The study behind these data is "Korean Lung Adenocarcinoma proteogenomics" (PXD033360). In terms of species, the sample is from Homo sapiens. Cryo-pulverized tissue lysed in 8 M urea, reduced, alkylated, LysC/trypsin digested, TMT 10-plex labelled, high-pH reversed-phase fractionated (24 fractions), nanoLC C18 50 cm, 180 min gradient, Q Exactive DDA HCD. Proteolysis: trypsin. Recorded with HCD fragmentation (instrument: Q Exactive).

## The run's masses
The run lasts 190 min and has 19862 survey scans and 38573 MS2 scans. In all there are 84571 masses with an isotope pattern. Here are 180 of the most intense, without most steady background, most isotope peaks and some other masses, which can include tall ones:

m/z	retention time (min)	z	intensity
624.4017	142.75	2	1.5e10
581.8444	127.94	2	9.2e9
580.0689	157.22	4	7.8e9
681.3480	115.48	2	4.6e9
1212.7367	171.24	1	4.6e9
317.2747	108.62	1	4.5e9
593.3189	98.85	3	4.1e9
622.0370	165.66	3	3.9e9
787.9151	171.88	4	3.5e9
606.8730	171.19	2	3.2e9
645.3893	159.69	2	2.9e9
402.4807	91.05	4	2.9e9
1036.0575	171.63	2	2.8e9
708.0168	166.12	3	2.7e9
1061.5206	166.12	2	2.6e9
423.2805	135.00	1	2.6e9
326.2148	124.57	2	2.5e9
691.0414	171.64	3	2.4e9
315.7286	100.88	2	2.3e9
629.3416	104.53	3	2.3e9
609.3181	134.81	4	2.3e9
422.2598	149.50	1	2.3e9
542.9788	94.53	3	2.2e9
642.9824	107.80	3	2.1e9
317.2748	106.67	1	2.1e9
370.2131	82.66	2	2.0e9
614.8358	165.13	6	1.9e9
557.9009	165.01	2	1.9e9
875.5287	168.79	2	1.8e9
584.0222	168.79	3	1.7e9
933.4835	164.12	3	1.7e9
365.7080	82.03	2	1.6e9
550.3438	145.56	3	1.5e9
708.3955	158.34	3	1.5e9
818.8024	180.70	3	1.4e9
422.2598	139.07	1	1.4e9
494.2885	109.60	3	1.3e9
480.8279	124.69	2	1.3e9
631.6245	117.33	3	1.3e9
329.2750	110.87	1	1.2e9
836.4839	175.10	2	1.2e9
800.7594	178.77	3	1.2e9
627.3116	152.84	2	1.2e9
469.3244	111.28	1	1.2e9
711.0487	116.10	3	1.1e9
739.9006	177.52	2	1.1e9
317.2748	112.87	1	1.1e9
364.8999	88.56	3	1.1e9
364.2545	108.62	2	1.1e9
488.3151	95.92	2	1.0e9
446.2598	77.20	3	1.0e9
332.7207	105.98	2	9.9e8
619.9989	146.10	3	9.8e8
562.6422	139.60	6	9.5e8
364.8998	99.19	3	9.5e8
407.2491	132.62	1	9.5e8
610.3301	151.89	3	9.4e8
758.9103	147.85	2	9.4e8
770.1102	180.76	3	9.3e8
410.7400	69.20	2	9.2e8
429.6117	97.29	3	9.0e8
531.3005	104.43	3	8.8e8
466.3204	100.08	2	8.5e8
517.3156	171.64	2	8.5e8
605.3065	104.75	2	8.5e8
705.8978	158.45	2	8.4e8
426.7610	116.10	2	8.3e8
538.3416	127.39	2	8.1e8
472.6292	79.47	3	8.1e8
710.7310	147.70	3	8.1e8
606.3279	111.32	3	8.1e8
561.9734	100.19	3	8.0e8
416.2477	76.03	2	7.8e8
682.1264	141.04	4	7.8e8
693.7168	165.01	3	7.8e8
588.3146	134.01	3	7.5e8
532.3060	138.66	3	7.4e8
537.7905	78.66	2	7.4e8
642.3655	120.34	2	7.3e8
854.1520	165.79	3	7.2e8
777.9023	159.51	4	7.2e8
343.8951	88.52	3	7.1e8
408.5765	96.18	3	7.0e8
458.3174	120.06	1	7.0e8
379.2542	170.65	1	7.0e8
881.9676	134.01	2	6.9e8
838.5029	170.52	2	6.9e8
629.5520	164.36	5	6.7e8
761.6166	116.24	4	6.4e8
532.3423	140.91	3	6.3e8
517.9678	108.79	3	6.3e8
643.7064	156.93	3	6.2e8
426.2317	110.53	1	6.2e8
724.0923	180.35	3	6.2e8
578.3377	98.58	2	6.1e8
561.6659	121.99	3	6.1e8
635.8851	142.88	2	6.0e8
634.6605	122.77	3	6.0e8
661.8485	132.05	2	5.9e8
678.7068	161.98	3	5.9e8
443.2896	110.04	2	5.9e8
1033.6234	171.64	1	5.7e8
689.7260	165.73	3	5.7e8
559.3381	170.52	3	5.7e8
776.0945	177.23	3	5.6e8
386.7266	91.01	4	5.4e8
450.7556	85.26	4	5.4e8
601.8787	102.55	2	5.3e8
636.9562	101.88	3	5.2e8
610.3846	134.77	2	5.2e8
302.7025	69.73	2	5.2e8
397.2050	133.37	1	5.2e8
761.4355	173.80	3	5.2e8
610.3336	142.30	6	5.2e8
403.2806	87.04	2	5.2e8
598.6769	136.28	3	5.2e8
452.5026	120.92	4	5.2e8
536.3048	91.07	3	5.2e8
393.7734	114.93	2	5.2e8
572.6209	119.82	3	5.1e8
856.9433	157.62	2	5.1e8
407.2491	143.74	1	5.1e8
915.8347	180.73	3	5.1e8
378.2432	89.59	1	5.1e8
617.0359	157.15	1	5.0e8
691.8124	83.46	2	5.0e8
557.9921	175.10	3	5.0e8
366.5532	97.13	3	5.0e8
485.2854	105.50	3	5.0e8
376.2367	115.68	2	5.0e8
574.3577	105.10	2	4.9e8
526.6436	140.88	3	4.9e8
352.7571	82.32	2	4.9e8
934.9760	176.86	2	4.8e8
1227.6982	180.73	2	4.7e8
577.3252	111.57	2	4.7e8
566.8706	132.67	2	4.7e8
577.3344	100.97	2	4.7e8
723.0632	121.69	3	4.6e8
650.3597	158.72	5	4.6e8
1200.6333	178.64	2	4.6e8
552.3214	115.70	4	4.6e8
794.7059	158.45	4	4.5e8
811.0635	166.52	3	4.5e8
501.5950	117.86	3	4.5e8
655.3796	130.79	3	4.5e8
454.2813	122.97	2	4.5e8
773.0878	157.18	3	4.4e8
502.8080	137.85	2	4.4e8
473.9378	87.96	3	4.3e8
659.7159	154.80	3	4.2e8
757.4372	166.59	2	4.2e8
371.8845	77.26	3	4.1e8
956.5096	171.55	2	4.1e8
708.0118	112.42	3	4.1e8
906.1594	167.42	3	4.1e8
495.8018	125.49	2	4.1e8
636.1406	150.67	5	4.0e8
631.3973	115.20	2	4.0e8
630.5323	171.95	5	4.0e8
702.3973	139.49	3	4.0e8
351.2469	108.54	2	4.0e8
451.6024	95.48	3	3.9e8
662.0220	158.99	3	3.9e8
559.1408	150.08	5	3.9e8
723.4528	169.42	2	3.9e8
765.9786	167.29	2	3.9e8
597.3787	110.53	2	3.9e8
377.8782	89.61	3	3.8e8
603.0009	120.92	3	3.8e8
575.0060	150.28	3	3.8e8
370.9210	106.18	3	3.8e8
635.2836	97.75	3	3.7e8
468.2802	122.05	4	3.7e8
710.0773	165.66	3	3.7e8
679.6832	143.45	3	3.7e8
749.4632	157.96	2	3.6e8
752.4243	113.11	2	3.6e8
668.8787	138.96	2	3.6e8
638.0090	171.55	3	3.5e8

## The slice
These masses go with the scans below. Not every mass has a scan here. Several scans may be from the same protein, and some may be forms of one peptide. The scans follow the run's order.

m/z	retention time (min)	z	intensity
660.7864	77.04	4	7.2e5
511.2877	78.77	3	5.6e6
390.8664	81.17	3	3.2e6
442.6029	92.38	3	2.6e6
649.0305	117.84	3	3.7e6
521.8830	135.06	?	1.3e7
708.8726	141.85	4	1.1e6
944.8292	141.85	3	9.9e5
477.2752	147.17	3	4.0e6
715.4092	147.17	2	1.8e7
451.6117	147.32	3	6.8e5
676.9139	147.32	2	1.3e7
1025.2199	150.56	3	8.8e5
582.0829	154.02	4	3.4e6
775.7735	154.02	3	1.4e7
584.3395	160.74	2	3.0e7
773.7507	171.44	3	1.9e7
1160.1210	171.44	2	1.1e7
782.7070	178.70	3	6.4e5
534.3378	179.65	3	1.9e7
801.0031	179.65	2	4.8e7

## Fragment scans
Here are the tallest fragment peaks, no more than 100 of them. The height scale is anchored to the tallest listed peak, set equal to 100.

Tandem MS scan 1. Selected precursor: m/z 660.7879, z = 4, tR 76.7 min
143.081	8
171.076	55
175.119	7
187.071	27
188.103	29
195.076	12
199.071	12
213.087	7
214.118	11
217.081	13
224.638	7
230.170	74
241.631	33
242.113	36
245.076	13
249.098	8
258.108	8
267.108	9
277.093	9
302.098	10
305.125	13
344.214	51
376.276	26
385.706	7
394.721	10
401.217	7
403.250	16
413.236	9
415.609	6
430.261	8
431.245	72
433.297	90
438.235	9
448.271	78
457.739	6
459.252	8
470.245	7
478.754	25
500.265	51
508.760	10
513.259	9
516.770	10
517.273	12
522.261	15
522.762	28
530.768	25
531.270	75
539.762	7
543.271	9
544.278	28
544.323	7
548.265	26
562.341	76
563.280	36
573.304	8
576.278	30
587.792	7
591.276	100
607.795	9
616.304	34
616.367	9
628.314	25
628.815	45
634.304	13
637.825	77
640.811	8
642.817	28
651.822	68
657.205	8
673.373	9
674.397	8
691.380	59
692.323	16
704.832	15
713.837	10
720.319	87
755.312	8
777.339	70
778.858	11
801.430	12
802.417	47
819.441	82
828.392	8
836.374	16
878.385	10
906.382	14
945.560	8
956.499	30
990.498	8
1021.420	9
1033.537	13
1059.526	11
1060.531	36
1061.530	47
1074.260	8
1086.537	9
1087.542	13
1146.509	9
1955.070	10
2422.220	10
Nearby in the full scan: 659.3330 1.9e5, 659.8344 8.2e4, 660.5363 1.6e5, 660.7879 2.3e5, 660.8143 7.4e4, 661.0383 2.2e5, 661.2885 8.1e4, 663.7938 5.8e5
Matched peaks: 230.17: whole tag, 302.10: GED internal, 344.21: b1, 376.28: y1, 401.22: y5-H2O^2, 403.25: a2, 413.24: b2-H2O, 431.25: b2, 433.30: y2, 470.25: y6-NH3^2, 478.75: y6^2, 543.27: y7^2, 544.32: y3-H2O, 562.34: y3, 563.28: a3, 591.28: b3, 673.37: y4-H2O, 691.38: y4, 692.32: a4, 720.32: b4, 777.34: b5, 801.43: y5-H2O, 802.42: y5-NH3, 819.44: y5, 878.39: a6, 906.38: b6, 956.50: y6
Peptide: (+229.16)-NSC(+57.02)EGEDEEEM(+15.99)EHQEEGK(+229.16), probability 90%

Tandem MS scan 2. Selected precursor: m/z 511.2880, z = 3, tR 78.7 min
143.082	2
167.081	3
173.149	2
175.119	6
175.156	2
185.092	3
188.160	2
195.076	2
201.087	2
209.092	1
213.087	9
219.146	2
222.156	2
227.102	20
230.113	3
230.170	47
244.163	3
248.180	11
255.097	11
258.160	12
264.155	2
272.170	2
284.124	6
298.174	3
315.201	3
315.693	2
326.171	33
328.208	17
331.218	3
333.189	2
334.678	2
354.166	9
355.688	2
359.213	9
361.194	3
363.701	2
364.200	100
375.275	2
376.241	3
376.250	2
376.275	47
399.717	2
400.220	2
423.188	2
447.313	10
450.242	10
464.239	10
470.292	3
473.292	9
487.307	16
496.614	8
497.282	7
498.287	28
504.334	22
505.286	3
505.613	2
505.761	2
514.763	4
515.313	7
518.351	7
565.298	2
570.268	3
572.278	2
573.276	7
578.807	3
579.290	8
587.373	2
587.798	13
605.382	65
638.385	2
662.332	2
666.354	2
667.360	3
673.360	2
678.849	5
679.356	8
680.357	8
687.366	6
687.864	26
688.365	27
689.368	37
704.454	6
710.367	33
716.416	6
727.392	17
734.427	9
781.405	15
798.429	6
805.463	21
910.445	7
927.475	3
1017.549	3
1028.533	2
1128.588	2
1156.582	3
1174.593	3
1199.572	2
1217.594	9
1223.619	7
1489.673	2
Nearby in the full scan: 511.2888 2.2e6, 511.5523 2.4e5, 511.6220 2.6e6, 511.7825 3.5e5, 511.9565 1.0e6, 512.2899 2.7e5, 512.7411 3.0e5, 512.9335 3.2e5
Matched peaks: 185.09: PD-CO internal, 201.09: AE internal, 213.09: PD internal, 230.11: TQ internal, 230.17: whole tag, 258.16: b2^2, 284.12: PDA internal, 298.17: b3-NH3^2, 331.22: a1, 355.69: b4-NH3^2, 359.21: b1, 364.20: b4^2, 376.28: y1, 399.72: b5^2, 464.24: b6^2, 487.31: y2-NH3, 498.29: b2-NH3, 504.33: y2, 505.29: parent-H2O^3, 505.61: parent-NH3^3, 505.76: b7-H2O^2, 514.76: b7^2, 515.31: b2, 578.81: y8-NH3^2, 587.37: y3-H2O, 605.38: y3, 710.37: b4-NH3, 716.42: y4-H2O, 727.39: b4, 734.43: y4, 781.41: b5-NH3, 798.43: b5, 805.46: y5, 910.45: b6-NH3, 927.48: b6, 1017.55: y7, 1028.53: b7, 1128.59: a8, 1156.58: b8
Peptide: (+229.16)-ERPDAETQK(+229.16), probability 99%

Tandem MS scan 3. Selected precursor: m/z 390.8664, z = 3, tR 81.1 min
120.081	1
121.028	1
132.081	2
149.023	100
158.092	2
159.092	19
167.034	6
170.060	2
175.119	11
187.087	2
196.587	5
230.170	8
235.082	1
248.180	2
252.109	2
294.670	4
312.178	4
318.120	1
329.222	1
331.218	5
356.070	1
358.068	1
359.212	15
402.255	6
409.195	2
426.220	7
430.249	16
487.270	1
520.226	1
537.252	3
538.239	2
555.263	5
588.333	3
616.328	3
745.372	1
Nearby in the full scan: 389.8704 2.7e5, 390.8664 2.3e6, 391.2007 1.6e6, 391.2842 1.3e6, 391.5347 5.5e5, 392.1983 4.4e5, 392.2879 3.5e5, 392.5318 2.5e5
Matched peaks: 158.09: y1-NH3, 159.09: imm W, 175.12: y1, 230.17: whole tag, 252.11: NH internal, 312.18: y2, 331.22: a1, 359.21: b1, 402.26: a2, 409.20: y3-NH3, 426.22: y3, 430.25: b2, 537.25: y4-H2O, 538.24: y4-NH3, 555.26: y4, 588.33: a3, 616.33: b3, 745.37: b4
Peptide: (+229.16)-EAWENHR, probability 99%

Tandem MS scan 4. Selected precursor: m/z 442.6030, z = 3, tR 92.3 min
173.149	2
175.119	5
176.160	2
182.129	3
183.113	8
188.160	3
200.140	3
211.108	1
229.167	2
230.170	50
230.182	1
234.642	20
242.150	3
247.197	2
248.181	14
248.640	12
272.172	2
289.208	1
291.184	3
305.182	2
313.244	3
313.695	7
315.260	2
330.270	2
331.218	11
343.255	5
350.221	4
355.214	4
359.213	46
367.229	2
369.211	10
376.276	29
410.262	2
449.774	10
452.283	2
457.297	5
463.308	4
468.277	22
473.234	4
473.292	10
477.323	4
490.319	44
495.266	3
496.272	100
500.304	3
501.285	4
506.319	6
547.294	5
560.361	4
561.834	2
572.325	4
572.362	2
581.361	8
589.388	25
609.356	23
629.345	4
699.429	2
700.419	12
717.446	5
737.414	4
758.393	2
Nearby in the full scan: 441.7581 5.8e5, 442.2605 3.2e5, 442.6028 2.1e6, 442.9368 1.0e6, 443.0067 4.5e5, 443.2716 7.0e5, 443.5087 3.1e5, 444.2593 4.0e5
Matched peaks: 230.17: whole tag, 242.15: IQ internal, 248.64: b2^2, 305.18: b3^2, 331.22: a1, 359.21: b1, 369.21: b4^2, 376.28: y1, 468.28: a2, 473.29: y2-NH3, 490.32: y2, 496.27: b2, 572.36: y3-NH3, 581.36: a3, 589.39: y3, 609.36: b3, 700.42: y4-NH3, 717.45: y4, 737.41: b4
Peptide: (+229.16)-EHIQVNK(+229.16), probability 99%

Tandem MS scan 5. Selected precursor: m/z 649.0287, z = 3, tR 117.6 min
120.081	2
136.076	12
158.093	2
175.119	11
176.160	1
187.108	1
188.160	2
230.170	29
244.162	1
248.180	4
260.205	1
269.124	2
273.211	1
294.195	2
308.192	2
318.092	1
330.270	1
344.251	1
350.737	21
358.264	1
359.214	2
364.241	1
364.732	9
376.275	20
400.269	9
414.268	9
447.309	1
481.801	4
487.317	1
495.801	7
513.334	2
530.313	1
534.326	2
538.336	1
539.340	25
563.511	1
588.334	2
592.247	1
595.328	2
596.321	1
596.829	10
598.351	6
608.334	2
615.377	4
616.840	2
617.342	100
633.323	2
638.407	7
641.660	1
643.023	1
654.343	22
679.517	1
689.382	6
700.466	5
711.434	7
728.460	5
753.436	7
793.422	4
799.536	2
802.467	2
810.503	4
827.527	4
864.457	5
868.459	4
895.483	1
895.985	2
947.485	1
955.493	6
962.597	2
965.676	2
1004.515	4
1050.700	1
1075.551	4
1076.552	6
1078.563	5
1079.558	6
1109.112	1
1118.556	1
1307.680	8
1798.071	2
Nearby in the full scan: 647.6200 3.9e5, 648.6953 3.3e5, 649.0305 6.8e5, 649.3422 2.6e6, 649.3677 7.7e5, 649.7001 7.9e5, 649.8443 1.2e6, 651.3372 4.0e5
Matched peaks: 136.08: imm Y, 230.17: whole tag, 244.16: b2^2, 308.19: b3^2, 318.09: SDD internal, 358.26: y1-H2O, 364.73: b4^2, 376.28: y1, 414.27: b5^2, 487.32: b2, 495.80: b6^2, 530.31: b7-H2O^2, 539.34: y2, 596.83: b8^2, 598.35: b3-NH3, 615.38: b3, 638.41: y3, 643.02: parent-H2O^3, 654.34: b9^2, 700.47: a4, 711.43: b4-NH3, 728.46: b4, 753.44: y4, 799.54: a5, 810.50: b5-NH3, 827.53: b5, 868.46: y5, 955.49: y6, 1118.56: y7, 1307.68: b9
Peptide: (+229.16)-RTQIVYSDDVYK(+229.16), probability 99%

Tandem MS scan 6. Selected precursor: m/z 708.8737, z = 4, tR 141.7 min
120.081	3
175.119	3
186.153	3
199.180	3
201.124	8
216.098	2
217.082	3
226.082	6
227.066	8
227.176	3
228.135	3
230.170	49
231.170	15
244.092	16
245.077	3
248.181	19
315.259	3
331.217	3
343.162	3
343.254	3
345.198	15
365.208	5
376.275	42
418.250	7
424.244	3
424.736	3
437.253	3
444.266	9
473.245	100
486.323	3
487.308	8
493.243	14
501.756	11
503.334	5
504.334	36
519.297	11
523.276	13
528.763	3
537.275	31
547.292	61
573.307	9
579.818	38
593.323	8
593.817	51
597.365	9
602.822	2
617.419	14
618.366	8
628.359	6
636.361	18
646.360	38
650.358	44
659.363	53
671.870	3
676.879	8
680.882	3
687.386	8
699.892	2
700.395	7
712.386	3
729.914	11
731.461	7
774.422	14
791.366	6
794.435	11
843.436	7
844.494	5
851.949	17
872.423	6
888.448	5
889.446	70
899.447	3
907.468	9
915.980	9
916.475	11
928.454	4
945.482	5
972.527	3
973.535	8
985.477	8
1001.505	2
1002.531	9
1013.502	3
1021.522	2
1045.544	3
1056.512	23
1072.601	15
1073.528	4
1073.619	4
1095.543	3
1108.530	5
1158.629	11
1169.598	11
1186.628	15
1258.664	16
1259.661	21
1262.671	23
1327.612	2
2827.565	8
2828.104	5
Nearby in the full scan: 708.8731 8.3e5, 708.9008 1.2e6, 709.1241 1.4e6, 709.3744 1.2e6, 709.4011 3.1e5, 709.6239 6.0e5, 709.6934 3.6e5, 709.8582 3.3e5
Matched peaks: 230.17: whole tag, 331.22: b1, 343.16: VQD internal, 376.28: y1, 418.25: b2, 486.32: y2-H2O, 487.31: y2-NH3, 504.33: y2, 519.30: a3, 547.29: b3, 617.42: y3, 618.37: a4, 646.36: b4, 671.87: y9-NH3^2, 729.91: y10^2, 731.46: y4, 774.42: b5, 794.44: y11^2, 843.44: y12-NH3^2, 851.95: y12^2, 872.42: b6-NH3, 889.45: b6, 907.47: y13-NH3^2, 915.98: y13^2, 916.48: y13^2 iso1, 972.53: y14^2, 1002.53: b7, 1021.52: y15-NH3^2, 1108.53: b17^2
Peptide: (+229.16)-TSEVQDLQDEVQRENTNLQK(+229.16), probability 99%

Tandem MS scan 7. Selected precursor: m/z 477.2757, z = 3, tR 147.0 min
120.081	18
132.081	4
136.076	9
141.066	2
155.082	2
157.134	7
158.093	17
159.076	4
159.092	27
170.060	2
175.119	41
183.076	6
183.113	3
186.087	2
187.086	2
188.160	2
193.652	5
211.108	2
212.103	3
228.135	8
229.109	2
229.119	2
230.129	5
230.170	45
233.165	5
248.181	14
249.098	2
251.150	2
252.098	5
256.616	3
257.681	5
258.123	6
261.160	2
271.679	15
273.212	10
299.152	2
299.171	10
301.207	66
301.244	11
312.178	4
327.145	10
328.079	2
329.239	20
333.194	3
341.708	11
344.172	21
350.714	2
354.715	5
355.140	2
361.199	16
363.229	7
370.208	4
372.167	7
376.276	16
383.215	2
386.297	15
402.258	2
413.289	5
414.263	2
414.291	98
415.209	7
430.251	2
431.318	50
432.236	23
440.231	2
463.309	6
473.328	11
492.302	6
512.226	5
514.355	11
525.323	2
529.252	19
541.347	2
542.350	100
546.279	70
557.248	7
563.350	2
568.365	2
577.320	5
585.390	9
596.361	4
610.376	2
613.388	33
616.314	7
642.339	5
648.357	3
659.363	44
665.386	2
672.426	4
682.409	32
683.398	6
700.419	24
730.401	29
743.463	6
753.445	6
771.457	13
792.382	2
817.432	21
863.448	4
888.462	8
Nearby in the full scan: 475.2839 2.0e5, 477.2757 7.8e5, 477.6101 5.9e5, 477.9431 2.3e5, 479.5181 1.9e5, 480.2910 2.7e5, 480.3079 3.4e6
Matched peaks: 141.07: AS-H2O internal, 158.09: y1-NH3, 159.08: AS internal, 159.09: imm W, 175.12: y1, 186.09: NA internal, 228.14: LN internal, 230.13: AW-CO internal, 230.17: whole tag, 258.12: AW internal, 273.21: a1, 299.17: ALN internal, 301.21: b1, 344.17: y2-NH3, 361.20: y2, 370.21: ALNA internal, 372.17: NAW internal, 386.30: a2, 414.29: b2, 415.21: y3-NH3, 432.24: y3, 514.36: a3, 525.32: b3-NH3, 529.25: y4-NH3, 542.35: b3, 546.28: y4, 585.39: a4, 596.36: b4-NH3, 613.39: b4, 642.34: y5-NH3, 659.36: y5, 672.43: a5, 682.41: b5-H2O, 683.40: b5-NH3, 700.42: b5, 730.40: y6, 743.46: a6, 753.45: b6-H2O, 771.46: b6, 817.43: y7, 888.46: y8
Peptide: (+229.16)-ALQASALNAWR, probability 99%

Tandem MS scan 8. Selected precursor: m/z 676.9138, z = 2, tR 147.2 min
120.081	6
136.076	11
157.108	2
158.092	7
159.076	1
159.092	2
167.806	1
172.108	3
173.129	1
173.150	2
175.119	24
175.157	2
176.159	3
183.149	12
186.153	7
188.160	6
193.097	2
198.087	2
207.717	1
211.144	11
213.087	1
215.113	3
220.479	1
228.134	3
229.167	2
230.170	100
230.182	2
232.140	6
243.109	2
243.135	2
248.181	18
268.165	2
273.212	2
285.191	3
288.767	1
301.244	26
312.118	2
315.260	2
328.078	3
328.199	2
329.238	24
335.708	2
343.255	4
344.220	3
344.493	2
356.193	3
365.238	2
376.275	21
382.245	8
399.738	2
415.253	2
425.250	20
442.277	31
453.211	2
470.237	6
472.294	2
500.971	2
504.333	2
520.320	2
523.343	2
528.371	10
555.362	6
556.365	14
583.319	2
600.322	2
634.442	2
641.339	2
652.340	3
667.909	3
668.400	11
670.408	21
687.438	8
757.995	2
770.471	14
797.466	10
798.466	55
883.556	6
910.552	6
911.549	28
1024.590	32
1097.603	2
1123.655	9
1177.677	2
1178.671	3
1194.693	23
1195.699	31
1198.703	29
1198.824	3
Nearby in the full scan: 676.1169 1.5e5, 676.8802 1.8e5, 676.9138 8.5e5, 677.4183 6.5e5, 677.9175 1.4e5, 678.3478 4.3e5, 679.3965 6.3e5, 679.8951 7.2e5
Matched peaks: 157.11: y1-H2O, 158.09: y1-NH3, 175.12: y1, 183.15: IP-CO internal, 211.14: IP internal, 215.11: y2-NH3, 228.13: NL internal, 230.17: whole tag, 232.14: y2, 243.11: NQ internal, 268.17: PLG internal, 301.24: a1, 328.20: y3-NH3, 329.24: b1, 356.19: LNQ internal, 425.25: y4-NH3, 442.28: y4, 470.24: NLNQ internal, 528.37: a3, 555.36: y5, 556.37: b3, 667.91: parent-H2O^2, 668.40: parent-NH3^2, 670.41: b4, 770.47: a5, 797.47: y7, 798.47: b5, 883.56: a6, 910.55: y8, 911.55: b6, 1024.59: y9
Peptide: (+229.16)-VNLNQIPLGR, probability 99%

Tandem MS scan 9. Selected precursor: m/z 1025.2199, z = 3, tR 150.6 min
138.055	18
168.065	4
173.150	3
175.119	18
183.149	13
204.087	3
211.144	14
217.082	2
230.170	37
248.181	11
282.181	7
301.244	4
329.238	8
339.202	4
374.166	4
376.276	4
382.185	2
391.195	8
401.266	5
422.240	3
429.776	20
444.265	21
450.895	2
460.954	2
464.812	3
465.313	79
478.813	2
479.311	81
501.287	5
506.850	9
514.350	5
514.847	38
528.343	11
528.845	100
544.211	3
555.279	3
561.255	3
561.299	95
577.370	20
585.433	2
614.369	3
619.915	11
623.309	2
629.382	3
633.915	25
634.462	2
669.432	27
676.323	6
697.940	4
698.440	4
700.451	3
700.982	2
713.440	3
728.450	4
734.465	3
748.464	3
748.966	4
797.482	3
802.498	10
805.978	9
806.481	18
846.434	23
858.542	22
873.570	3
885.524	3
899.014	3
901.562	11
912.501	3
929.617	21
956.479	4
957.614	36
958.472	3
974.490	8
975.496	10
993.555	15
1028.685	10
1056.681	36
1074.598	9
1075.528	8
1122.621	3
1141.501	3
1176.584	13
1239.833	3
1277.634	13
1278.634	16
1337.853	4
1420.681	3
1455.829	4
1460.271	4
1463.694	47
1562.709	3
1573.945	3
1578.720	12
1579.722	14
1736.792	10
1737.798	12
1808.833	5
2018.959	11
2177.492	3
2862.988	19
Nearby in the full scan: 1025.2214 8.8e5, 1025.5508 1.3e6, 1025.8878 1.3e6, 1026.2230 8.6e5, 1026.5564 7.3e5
Matched peaks: 175.12: y1, 183.15: PL-CO internal, 211.14: PL internal, 217.08: TD internal, 230.17: whole tag, 282.18: PLA internal, 301.24: a1, 329.24: b1, 339.20: PLAG internal, 374.17: y3-NH3, 391.20: y3, 401.27: b3^2, 429.78: b4^2, 444.27: b2, 479.31: b5^2, 528.85: b6^2, 555.28: PLAGTD internal, 561.30: y5, 577.37: b7^2, 629.38: DK(+229.16)GV internal, 633.92: b8^2, 669.43: b9^2, 676.32: y6, 697.94: b10^2, 698.44: b10^2 iso1, 748.46: b11^2, 748.97: b11^2 iso1, 805.98: b12^2, 846.43: y8, 858.54: b4, 899.01: b14^2, 929.62: a5, 956.48: y9-H2O, 957.61: b5, 974.49: y9, 975.50: y9 iso1, 1028.69: a6, 1056.68: b6, 1075.53: y10, 1176.58: y11, 1277.63: y12, 1278.63: y12 iso1, 1337.85: b9, 1463.69: y14, 1578.72: y15, 1579.72: y15 iso1, 1736.79: y17, 1737.80: y17 iso1
Peptide: (+229.16)-VDK(+229.16)GVVPLAGTDGETTTQGLDGLSER, probability 99%

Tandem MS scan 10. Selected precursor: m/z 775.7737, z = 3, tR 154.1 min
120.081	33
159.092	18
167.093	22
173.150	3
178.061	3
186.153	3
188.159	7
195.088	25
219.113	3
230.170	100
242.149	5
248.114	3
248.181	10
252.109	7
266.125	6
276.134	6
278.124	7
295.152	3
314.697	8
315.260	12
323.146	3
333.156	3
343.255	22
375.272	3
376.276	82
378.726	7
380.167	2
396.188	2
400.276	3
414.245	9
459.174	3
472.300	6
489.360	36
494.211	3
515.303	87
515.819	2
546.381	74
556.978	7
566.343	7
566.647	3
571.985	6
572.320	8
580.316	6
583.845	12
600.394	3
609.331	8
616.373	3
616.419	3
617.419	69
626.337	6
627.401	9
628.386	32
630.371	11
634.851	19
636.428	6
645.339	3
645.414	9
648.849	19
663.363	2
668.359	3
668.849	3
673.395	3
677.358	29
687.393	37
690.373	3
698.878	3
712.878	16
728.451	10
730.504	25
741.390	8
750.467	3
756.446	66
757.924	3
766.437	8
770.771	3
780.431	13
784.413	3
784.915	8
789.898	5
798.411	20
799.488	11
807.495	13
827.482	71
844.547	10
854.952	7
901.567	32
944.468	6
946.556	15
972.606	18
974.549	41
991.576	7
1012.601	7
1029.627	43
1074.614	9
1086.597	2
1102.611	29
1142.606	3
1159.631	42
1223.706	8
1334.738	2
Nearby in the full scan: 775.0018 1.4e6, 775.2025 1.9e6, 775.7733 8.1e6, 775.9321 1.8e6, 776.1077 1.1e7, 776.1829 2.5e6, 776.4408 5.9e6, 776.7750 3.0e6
Matched peaks: 120.08: imm F, 167.09: GH-CO internal, 195.09: GH internal, 219.11: AF internal, 230.17: whole tag, 242.15: LQ internal, 252.11: GHG internal, 266.13: HGA internal, 276.13: FQ internal, 315.26: a1, 323.15: QGH internal, 333.16: FQG internal, 343.26: b1, 376.28: y1, 380.17: QGHG internal, 400.28: b2, 489.36: y2, 515.30: b3, 546.38: y3, 583.85: y10^2, 600.39: y4-NH3, 617.42: y4, 628.39: b4, 648.85: b10^2, 668.36: b11-H2O^2, 668.85: b11-NH3^2, 677.36: b11^2, 712.88: b12^2, 728.45: a5, 730.50: y5, 741.39: b13^2, 756.45: b5, 789.90: b14-NH3^2, 798.41: b14^2, 799.49: a6, 827.48: b6, 844.55: y6, 854.95: b15^2, 901.57: y7, 946.56: a7, 972.61: y8, 974.55: b7, 1012.60: y9-NH3, 1029.63: y9, 1074.61: a8, 1102.61: b8, 1142.61: b9-NH3, 1159.63: b9, 1223.71: y11, 1334.74: y12-NH3
Peptide: (+229.16)-IGDLQAFQGHGAGNLAGLK(+229.16), probability 99%

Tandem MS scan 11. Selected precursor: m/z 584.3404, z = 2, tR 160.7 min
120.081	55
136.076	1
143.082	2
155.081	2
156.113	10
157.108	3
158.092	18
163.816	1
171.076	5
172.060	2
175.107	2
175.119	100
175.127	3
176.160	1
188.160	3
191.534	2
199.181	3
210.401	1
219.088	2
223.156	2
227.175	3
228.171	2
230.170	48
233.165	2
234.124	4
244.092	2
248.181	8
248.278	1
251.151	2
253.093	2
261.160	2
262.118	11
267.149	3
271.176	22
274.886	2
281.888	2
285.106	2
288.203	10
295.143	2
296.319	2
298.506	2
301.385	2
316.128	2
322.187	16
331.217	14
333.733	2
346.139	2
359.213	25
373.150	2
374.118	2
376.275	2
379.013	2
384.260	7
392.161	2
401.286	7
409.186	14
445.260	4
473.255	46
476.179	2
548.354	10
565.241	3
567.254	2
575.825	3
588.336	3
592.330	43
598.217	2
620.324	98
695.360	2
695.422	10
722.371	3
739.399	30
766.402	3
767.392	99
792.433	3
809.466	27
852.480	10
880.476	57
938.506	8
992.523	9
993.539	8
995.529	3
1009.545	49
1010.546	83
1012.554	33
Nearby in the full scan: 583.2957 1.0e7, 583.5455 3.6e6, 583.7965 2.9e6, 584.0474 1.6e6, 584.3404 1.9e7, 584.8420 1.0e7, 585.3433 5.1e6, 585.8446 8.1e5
Matched peaks: 120.08: imm F, 157.11: y1-H2O, 158.09: y1-NH3, 175.12: y1, 199.18: LL-CO internal, 227.18: LL internal, 230.17: whole tag, 233.17: FL-CO internal, 234.12: NF-CO internal, 261.16: FL internal, 262.12: NF internal, 267.15: FF-CO internal, 271.18: y2-NH3, 288.20: y2, 295.14: FF internal, 331.22: a1, 359.21: b1, 384.26: y3-NH3, 401.29: y3, 409.19: NFF internal, 445.26: a2, 473.26: b2, 548.35: y4, 575.83: parent-NH3^2, 592.33: a3, 620.32: b3, 695.42: y5, 739.40: a4, 767.39: b4, 792.43: y6-NH3, 809.47: y6, 852.48: a5, 880.48: b5
Peptide: (+229.16)-ENFFLLR, probability 60%; else (+229.16)-ENFFILR, probability 35%
These differ only by I and L, which have the same mass.

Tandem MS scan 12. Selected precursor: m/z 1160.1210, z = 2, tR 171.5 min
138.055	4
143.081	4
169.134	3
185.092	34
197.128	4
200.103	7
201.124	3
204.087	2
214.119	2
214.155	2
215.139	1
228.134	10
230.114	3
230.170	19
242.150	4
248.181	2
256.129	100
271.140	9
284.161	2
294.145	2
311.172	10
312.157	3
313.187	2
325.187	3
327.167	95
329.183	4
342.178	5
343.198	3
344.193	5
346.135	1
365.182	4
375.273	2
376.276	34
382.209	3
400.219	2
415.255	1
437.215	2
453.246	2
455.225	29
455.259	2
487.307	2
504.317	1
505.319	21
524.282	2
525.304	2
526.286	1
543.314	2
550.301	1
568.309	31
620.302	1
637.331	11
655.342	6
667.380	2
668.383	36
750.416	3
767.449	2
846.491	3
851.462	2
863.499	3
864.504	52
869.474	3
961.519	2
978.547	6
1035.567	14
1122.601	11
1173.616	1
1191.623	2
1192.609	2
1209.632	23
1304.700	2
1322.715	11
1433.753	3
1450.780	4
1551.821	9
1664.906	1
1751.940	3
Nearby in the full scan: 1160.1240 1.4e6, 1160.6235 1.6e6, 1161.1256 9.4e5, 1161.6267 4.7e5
Matched peaks: 143.08: AA internal, 169.13: PV-CO internal, 185.09: b2, 197.13: PV internal, 200.10: AQ internal, 201.12: LS internal, 214.12: AAA internal, 214.16: QL-CO internal, 215.14: LT internal, 228.13: a3, 230.11: TQ internal, 230.17: whole tag, 242.15: QL internal, 256.13: b3, 271.14: AAQ internal, 311.17: NPV internal, 313.19: AQL internal, 325.19: LTQ-H2O internal, 327.17: b4, 329.18: QLS internal, 342.18: AAAQ internal, 343.20: LTQ internal, 346.14: SSGN internal, 376.28: y1, 400.22: AQLS internal, 415.26: LSLT internal, 437.22: b5-H2O, 455.23: b5, 487.31: y2-H2O, 505.32: y2, 550.30: b6-H2O, 568.31: b6, 637.33: b7-H2O, 655.34: b7, 668.38: y3, 750.42: b8-H2O, 767.45: y4, 846.49: y5-H2O, 851.46: b9-H2O, 864.50: y5, 869.47: b9, 961.52: y6-NH3, 978.55: y6, 1035.57: y7, 1122.60: y8, 1191.62: y9-H2O, 1192.61: y9-NH3, 1209.63: y9, 1304.70: y10-H2O, 1322.72: y10, 1433.75: y11-NH3, 1450.78: y11, 1551.82: y12, 1664.91: y13, 1751.94: y14
Peptide: (+42.01)-AAAAQLSLTQLSSGNPVYEK(+229.16), probability 99%

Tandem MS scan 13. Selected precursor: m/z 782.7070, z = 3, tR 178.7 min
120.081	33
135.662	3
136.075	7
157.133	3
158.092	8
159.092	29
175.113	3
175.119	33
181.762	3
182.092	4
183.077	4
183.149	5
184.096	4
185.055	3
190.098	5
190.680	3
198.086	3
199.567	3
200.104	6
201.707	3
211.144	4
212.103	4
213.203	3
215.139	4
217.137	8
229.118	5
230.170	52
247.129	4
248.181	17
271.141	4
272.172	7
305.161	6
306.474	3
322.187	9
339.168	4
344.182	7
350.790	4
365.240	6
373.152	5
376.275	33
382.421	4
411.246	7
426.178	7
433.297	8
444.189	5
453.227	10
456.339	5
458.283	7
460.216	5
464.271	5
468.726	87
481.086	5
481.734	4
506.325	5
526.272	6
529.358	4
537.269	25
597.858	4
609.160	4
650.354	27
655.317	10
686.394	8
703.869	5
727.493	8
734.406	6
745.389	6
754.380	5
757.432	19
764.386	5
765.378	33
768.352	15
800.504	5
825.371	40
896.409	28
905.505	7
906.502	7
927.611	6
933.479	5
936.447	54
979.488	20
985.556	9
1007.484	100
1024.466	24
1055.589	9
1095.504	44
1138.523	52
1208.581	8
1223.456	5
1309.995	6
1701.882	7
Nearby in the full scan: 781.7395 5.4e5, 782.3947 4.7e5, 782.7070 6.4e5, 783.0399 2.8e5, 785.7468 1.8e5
Matched peaks: 120.08: imm F, 158.09: y1-NH3, 159.09: imm W, 175.12: y1, 200.10: AQ internal, 229.12: ID internal, 230.17: whole tag, 271.14: AQA internal, 305.16: y2-NH3, 322.19: y2, 373.15: GWE internal, 444.19: AGWE internal, 453.23: y3, 537.27: b2, 650.35: b3, 765.38: b4, 768.35: y5, 825.37: y6, 896.41: y7, 936.45: b6, 979.49: a7, 1007.48: b7, 1024.47: y8, 1095.50: y9, 1138.52: b8, 1208.58: y10
Peptide: (+229.16)-FC(+57.02)IDNGAMIAQAGWEMFR, probability 99%

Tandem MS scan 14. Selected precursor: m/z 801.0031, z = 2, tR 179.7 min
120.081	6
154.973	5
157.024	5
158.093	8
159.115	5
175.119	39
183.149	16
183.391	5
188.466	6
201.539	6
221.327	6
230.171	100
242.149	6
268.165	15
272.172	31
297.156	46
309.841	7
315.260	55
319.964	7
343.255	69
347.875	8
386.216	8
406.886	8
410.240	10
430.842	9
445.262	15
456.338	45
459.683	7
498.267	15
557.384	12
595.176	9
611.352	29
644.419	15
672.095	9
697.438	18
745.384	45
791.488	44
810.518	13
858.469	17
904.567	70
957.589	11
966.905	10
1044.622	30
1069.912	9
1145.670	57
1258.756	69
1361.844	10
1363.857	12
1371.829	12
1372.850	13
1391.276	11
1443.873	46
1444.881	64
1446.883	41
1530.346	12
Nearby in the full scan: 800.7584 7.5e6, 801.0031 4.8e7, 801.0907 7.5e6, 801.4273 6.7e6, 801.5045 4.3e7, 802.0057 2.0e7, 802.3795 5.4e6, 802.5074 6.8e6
Matched peaks: 120.08: imm F, 158.09: y1-NH3, 175.12: y1, 230.17: whole tag, 242.15: QL internal, 297.16: PAQ internal, 315.26: a1, 343.26: b1, 410.24: LPAQ internal, 456.34: b2, 557.38: b3, 644.42: b4, 697.44: y6, 791.49: b5, 810.52: y7, 904.57: b6, 957.59: y8, 1044.62: y9, 1145.67: y10, 1258.76: y11
Peptide: (+229.16)-LLTSFLPAQLLR, probability 99%

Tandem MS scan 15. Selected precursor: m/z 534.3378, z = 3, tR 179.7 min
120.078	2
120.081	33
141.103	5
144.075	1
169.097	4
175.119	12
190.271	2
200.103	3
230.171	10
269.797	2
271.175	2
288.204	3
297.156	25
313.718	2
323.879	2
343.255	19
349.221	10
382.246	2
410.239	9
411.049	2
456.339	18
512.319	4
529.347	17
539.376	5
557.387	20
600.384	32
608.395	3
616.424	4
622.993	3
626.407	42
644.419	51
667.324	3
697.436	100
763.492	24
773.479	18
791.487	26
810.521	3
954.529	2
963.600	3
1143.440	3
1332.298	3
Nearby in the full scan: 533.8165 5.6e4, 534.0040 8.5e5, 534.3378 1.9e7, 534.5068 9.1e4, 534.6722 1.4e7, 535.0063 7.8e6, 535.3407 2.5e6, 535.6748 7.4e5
Same neutral mass as scan 14, in a different charge state and at about the same time. The peaks in common include scan 14's b1, b2, b3, b4, b5, y1, y6 and y7.
Matched peaks: 120.08: imm F, 141.10: PA-CO internal, 169.10: PA internal, 175.12: y1, 200.10: AQ internal, 230.17: whole tag, 271.18: y2-NH3, 288.20: y2, 297.16: PAQ internal, 343.26: b1, 349.22: y6^2, 410.24: LPAQ internal, 456.34: b2, 512.32: y4-NH3, 529.35: y4, 539.38: b3-H2O, 557.39: b3, 600.38: y5, 616.42: a4, 626.41: b4-H2O, 644.42: b4, 697.44: y6, 763.49: a5, 773.48: b5-H2O, 791.49: b5, 810.52: y7
Peptide: (+229.16)-LLTSFLPAQLLR, probability 99%

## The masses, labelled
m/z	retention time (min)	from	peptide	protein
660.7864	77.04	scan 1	(+229.16)-NSC(+57.02)EGEDEEEM(+15.99)EHQEEGK(+229.16)	USP4
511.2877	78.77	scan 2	(+229.16)-ERPDAETQK(+229.16)	USP4
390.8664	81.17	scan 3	(+229.16)-EAWENHR	USP4
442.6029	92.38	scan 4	(+229.16)-EHIQVNK(+229.16)	RPL17
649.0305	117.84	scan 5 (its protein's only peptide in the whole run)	(+229.16)-RTQIVYSDDVYK(+229.16)	NELFE (rests on one peptide)
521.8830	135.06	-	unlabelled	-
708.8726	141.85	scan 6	(+229.16)-TSEVQDLQDEVQRENTNLQK(+229.16)	EPS15
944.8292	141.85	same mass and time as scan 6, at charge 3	(+229.16)-TSEVQDLQDEVQRENTNLQK(+229.16)	EPS15
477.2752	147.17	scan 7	(+229.16)-ALQASALNAWR	ALDOC
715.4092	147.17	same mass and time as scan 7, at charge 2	(+229.16)-ALQASALNAWR	ALDOC
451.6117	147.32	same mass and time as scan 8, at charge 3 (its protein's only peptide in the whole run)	(+229.16)-VNLNQIPLGR	SPRYD7 (rests on one peptide)
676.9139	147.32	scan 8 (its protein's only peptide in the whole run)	(+229.16)-VNLNQIPLGR	SPRYD7 (rests on one peptide)
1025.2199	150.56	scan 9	(+229.16)-VDK(+229.16)GVVPLAGTDGETTTQGLDGLSER	ALDOC
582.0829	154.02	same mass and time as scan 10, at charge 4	(+229.16)-IGDLQAFQGHGAGNLAGLK(+229.16)	SLC3A2
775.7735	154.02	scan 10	(+229.16)-IGDLQAFQGHGAGNLAGLK(+229.16)	SLC3A2
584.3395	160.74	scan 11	(+229.16)-ENFFLLR (I or L uncertain)	PPP1CB (or a close relative)
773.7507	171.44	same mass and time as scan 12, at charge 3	(+42.01)-AAAAQLSLTQLSSGNPVYEK(+229.16)	EPS15
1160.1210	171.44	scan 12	(+42.01)-AAAAQLSLTQLSSGNPVYEK(+229.16)	EPS15
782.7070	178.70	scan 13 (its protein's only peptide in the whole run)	(+229.16)-FC(+57.02)IDNGAMIAQAGWEMFR	OSGEP (rests on one peptide)
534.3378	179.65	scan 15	(+229.16)-LLTSFLPAQLLR	SLC3A2
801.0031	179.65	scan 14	(+229.16)-LLTSFLPAQLLR	SLC3A2

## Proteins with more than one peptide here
- Scans 1, 2 and 3: 3 peptides of Ubiquitin carboxyl-terminal hydrolase 4 (USP4, Q13107). These scans cover residues 9-17, 434-440 and 654-671 of its 963 residues.
- Scans 6 and 12: 2 peptides of Epidermal growth factor receptor substrate 15 (EPS15, P42566). These scans cover residues 2-21 and 367-386 of its 896 residues.
- Scans 7 and 9: 2 peptides of Fructose-bisphosphate aldolase C (ALDOC, P09972). These scans cover residues 109-134 and 305-315 of its 364 residues.
- Scans 10, 14 and 15: 2 peptides of Amino acid transporter heavy chain SLC3A2 (SLC3A2, P08195). These scans cover residues 227-245 and 440-451 of its 630 residues.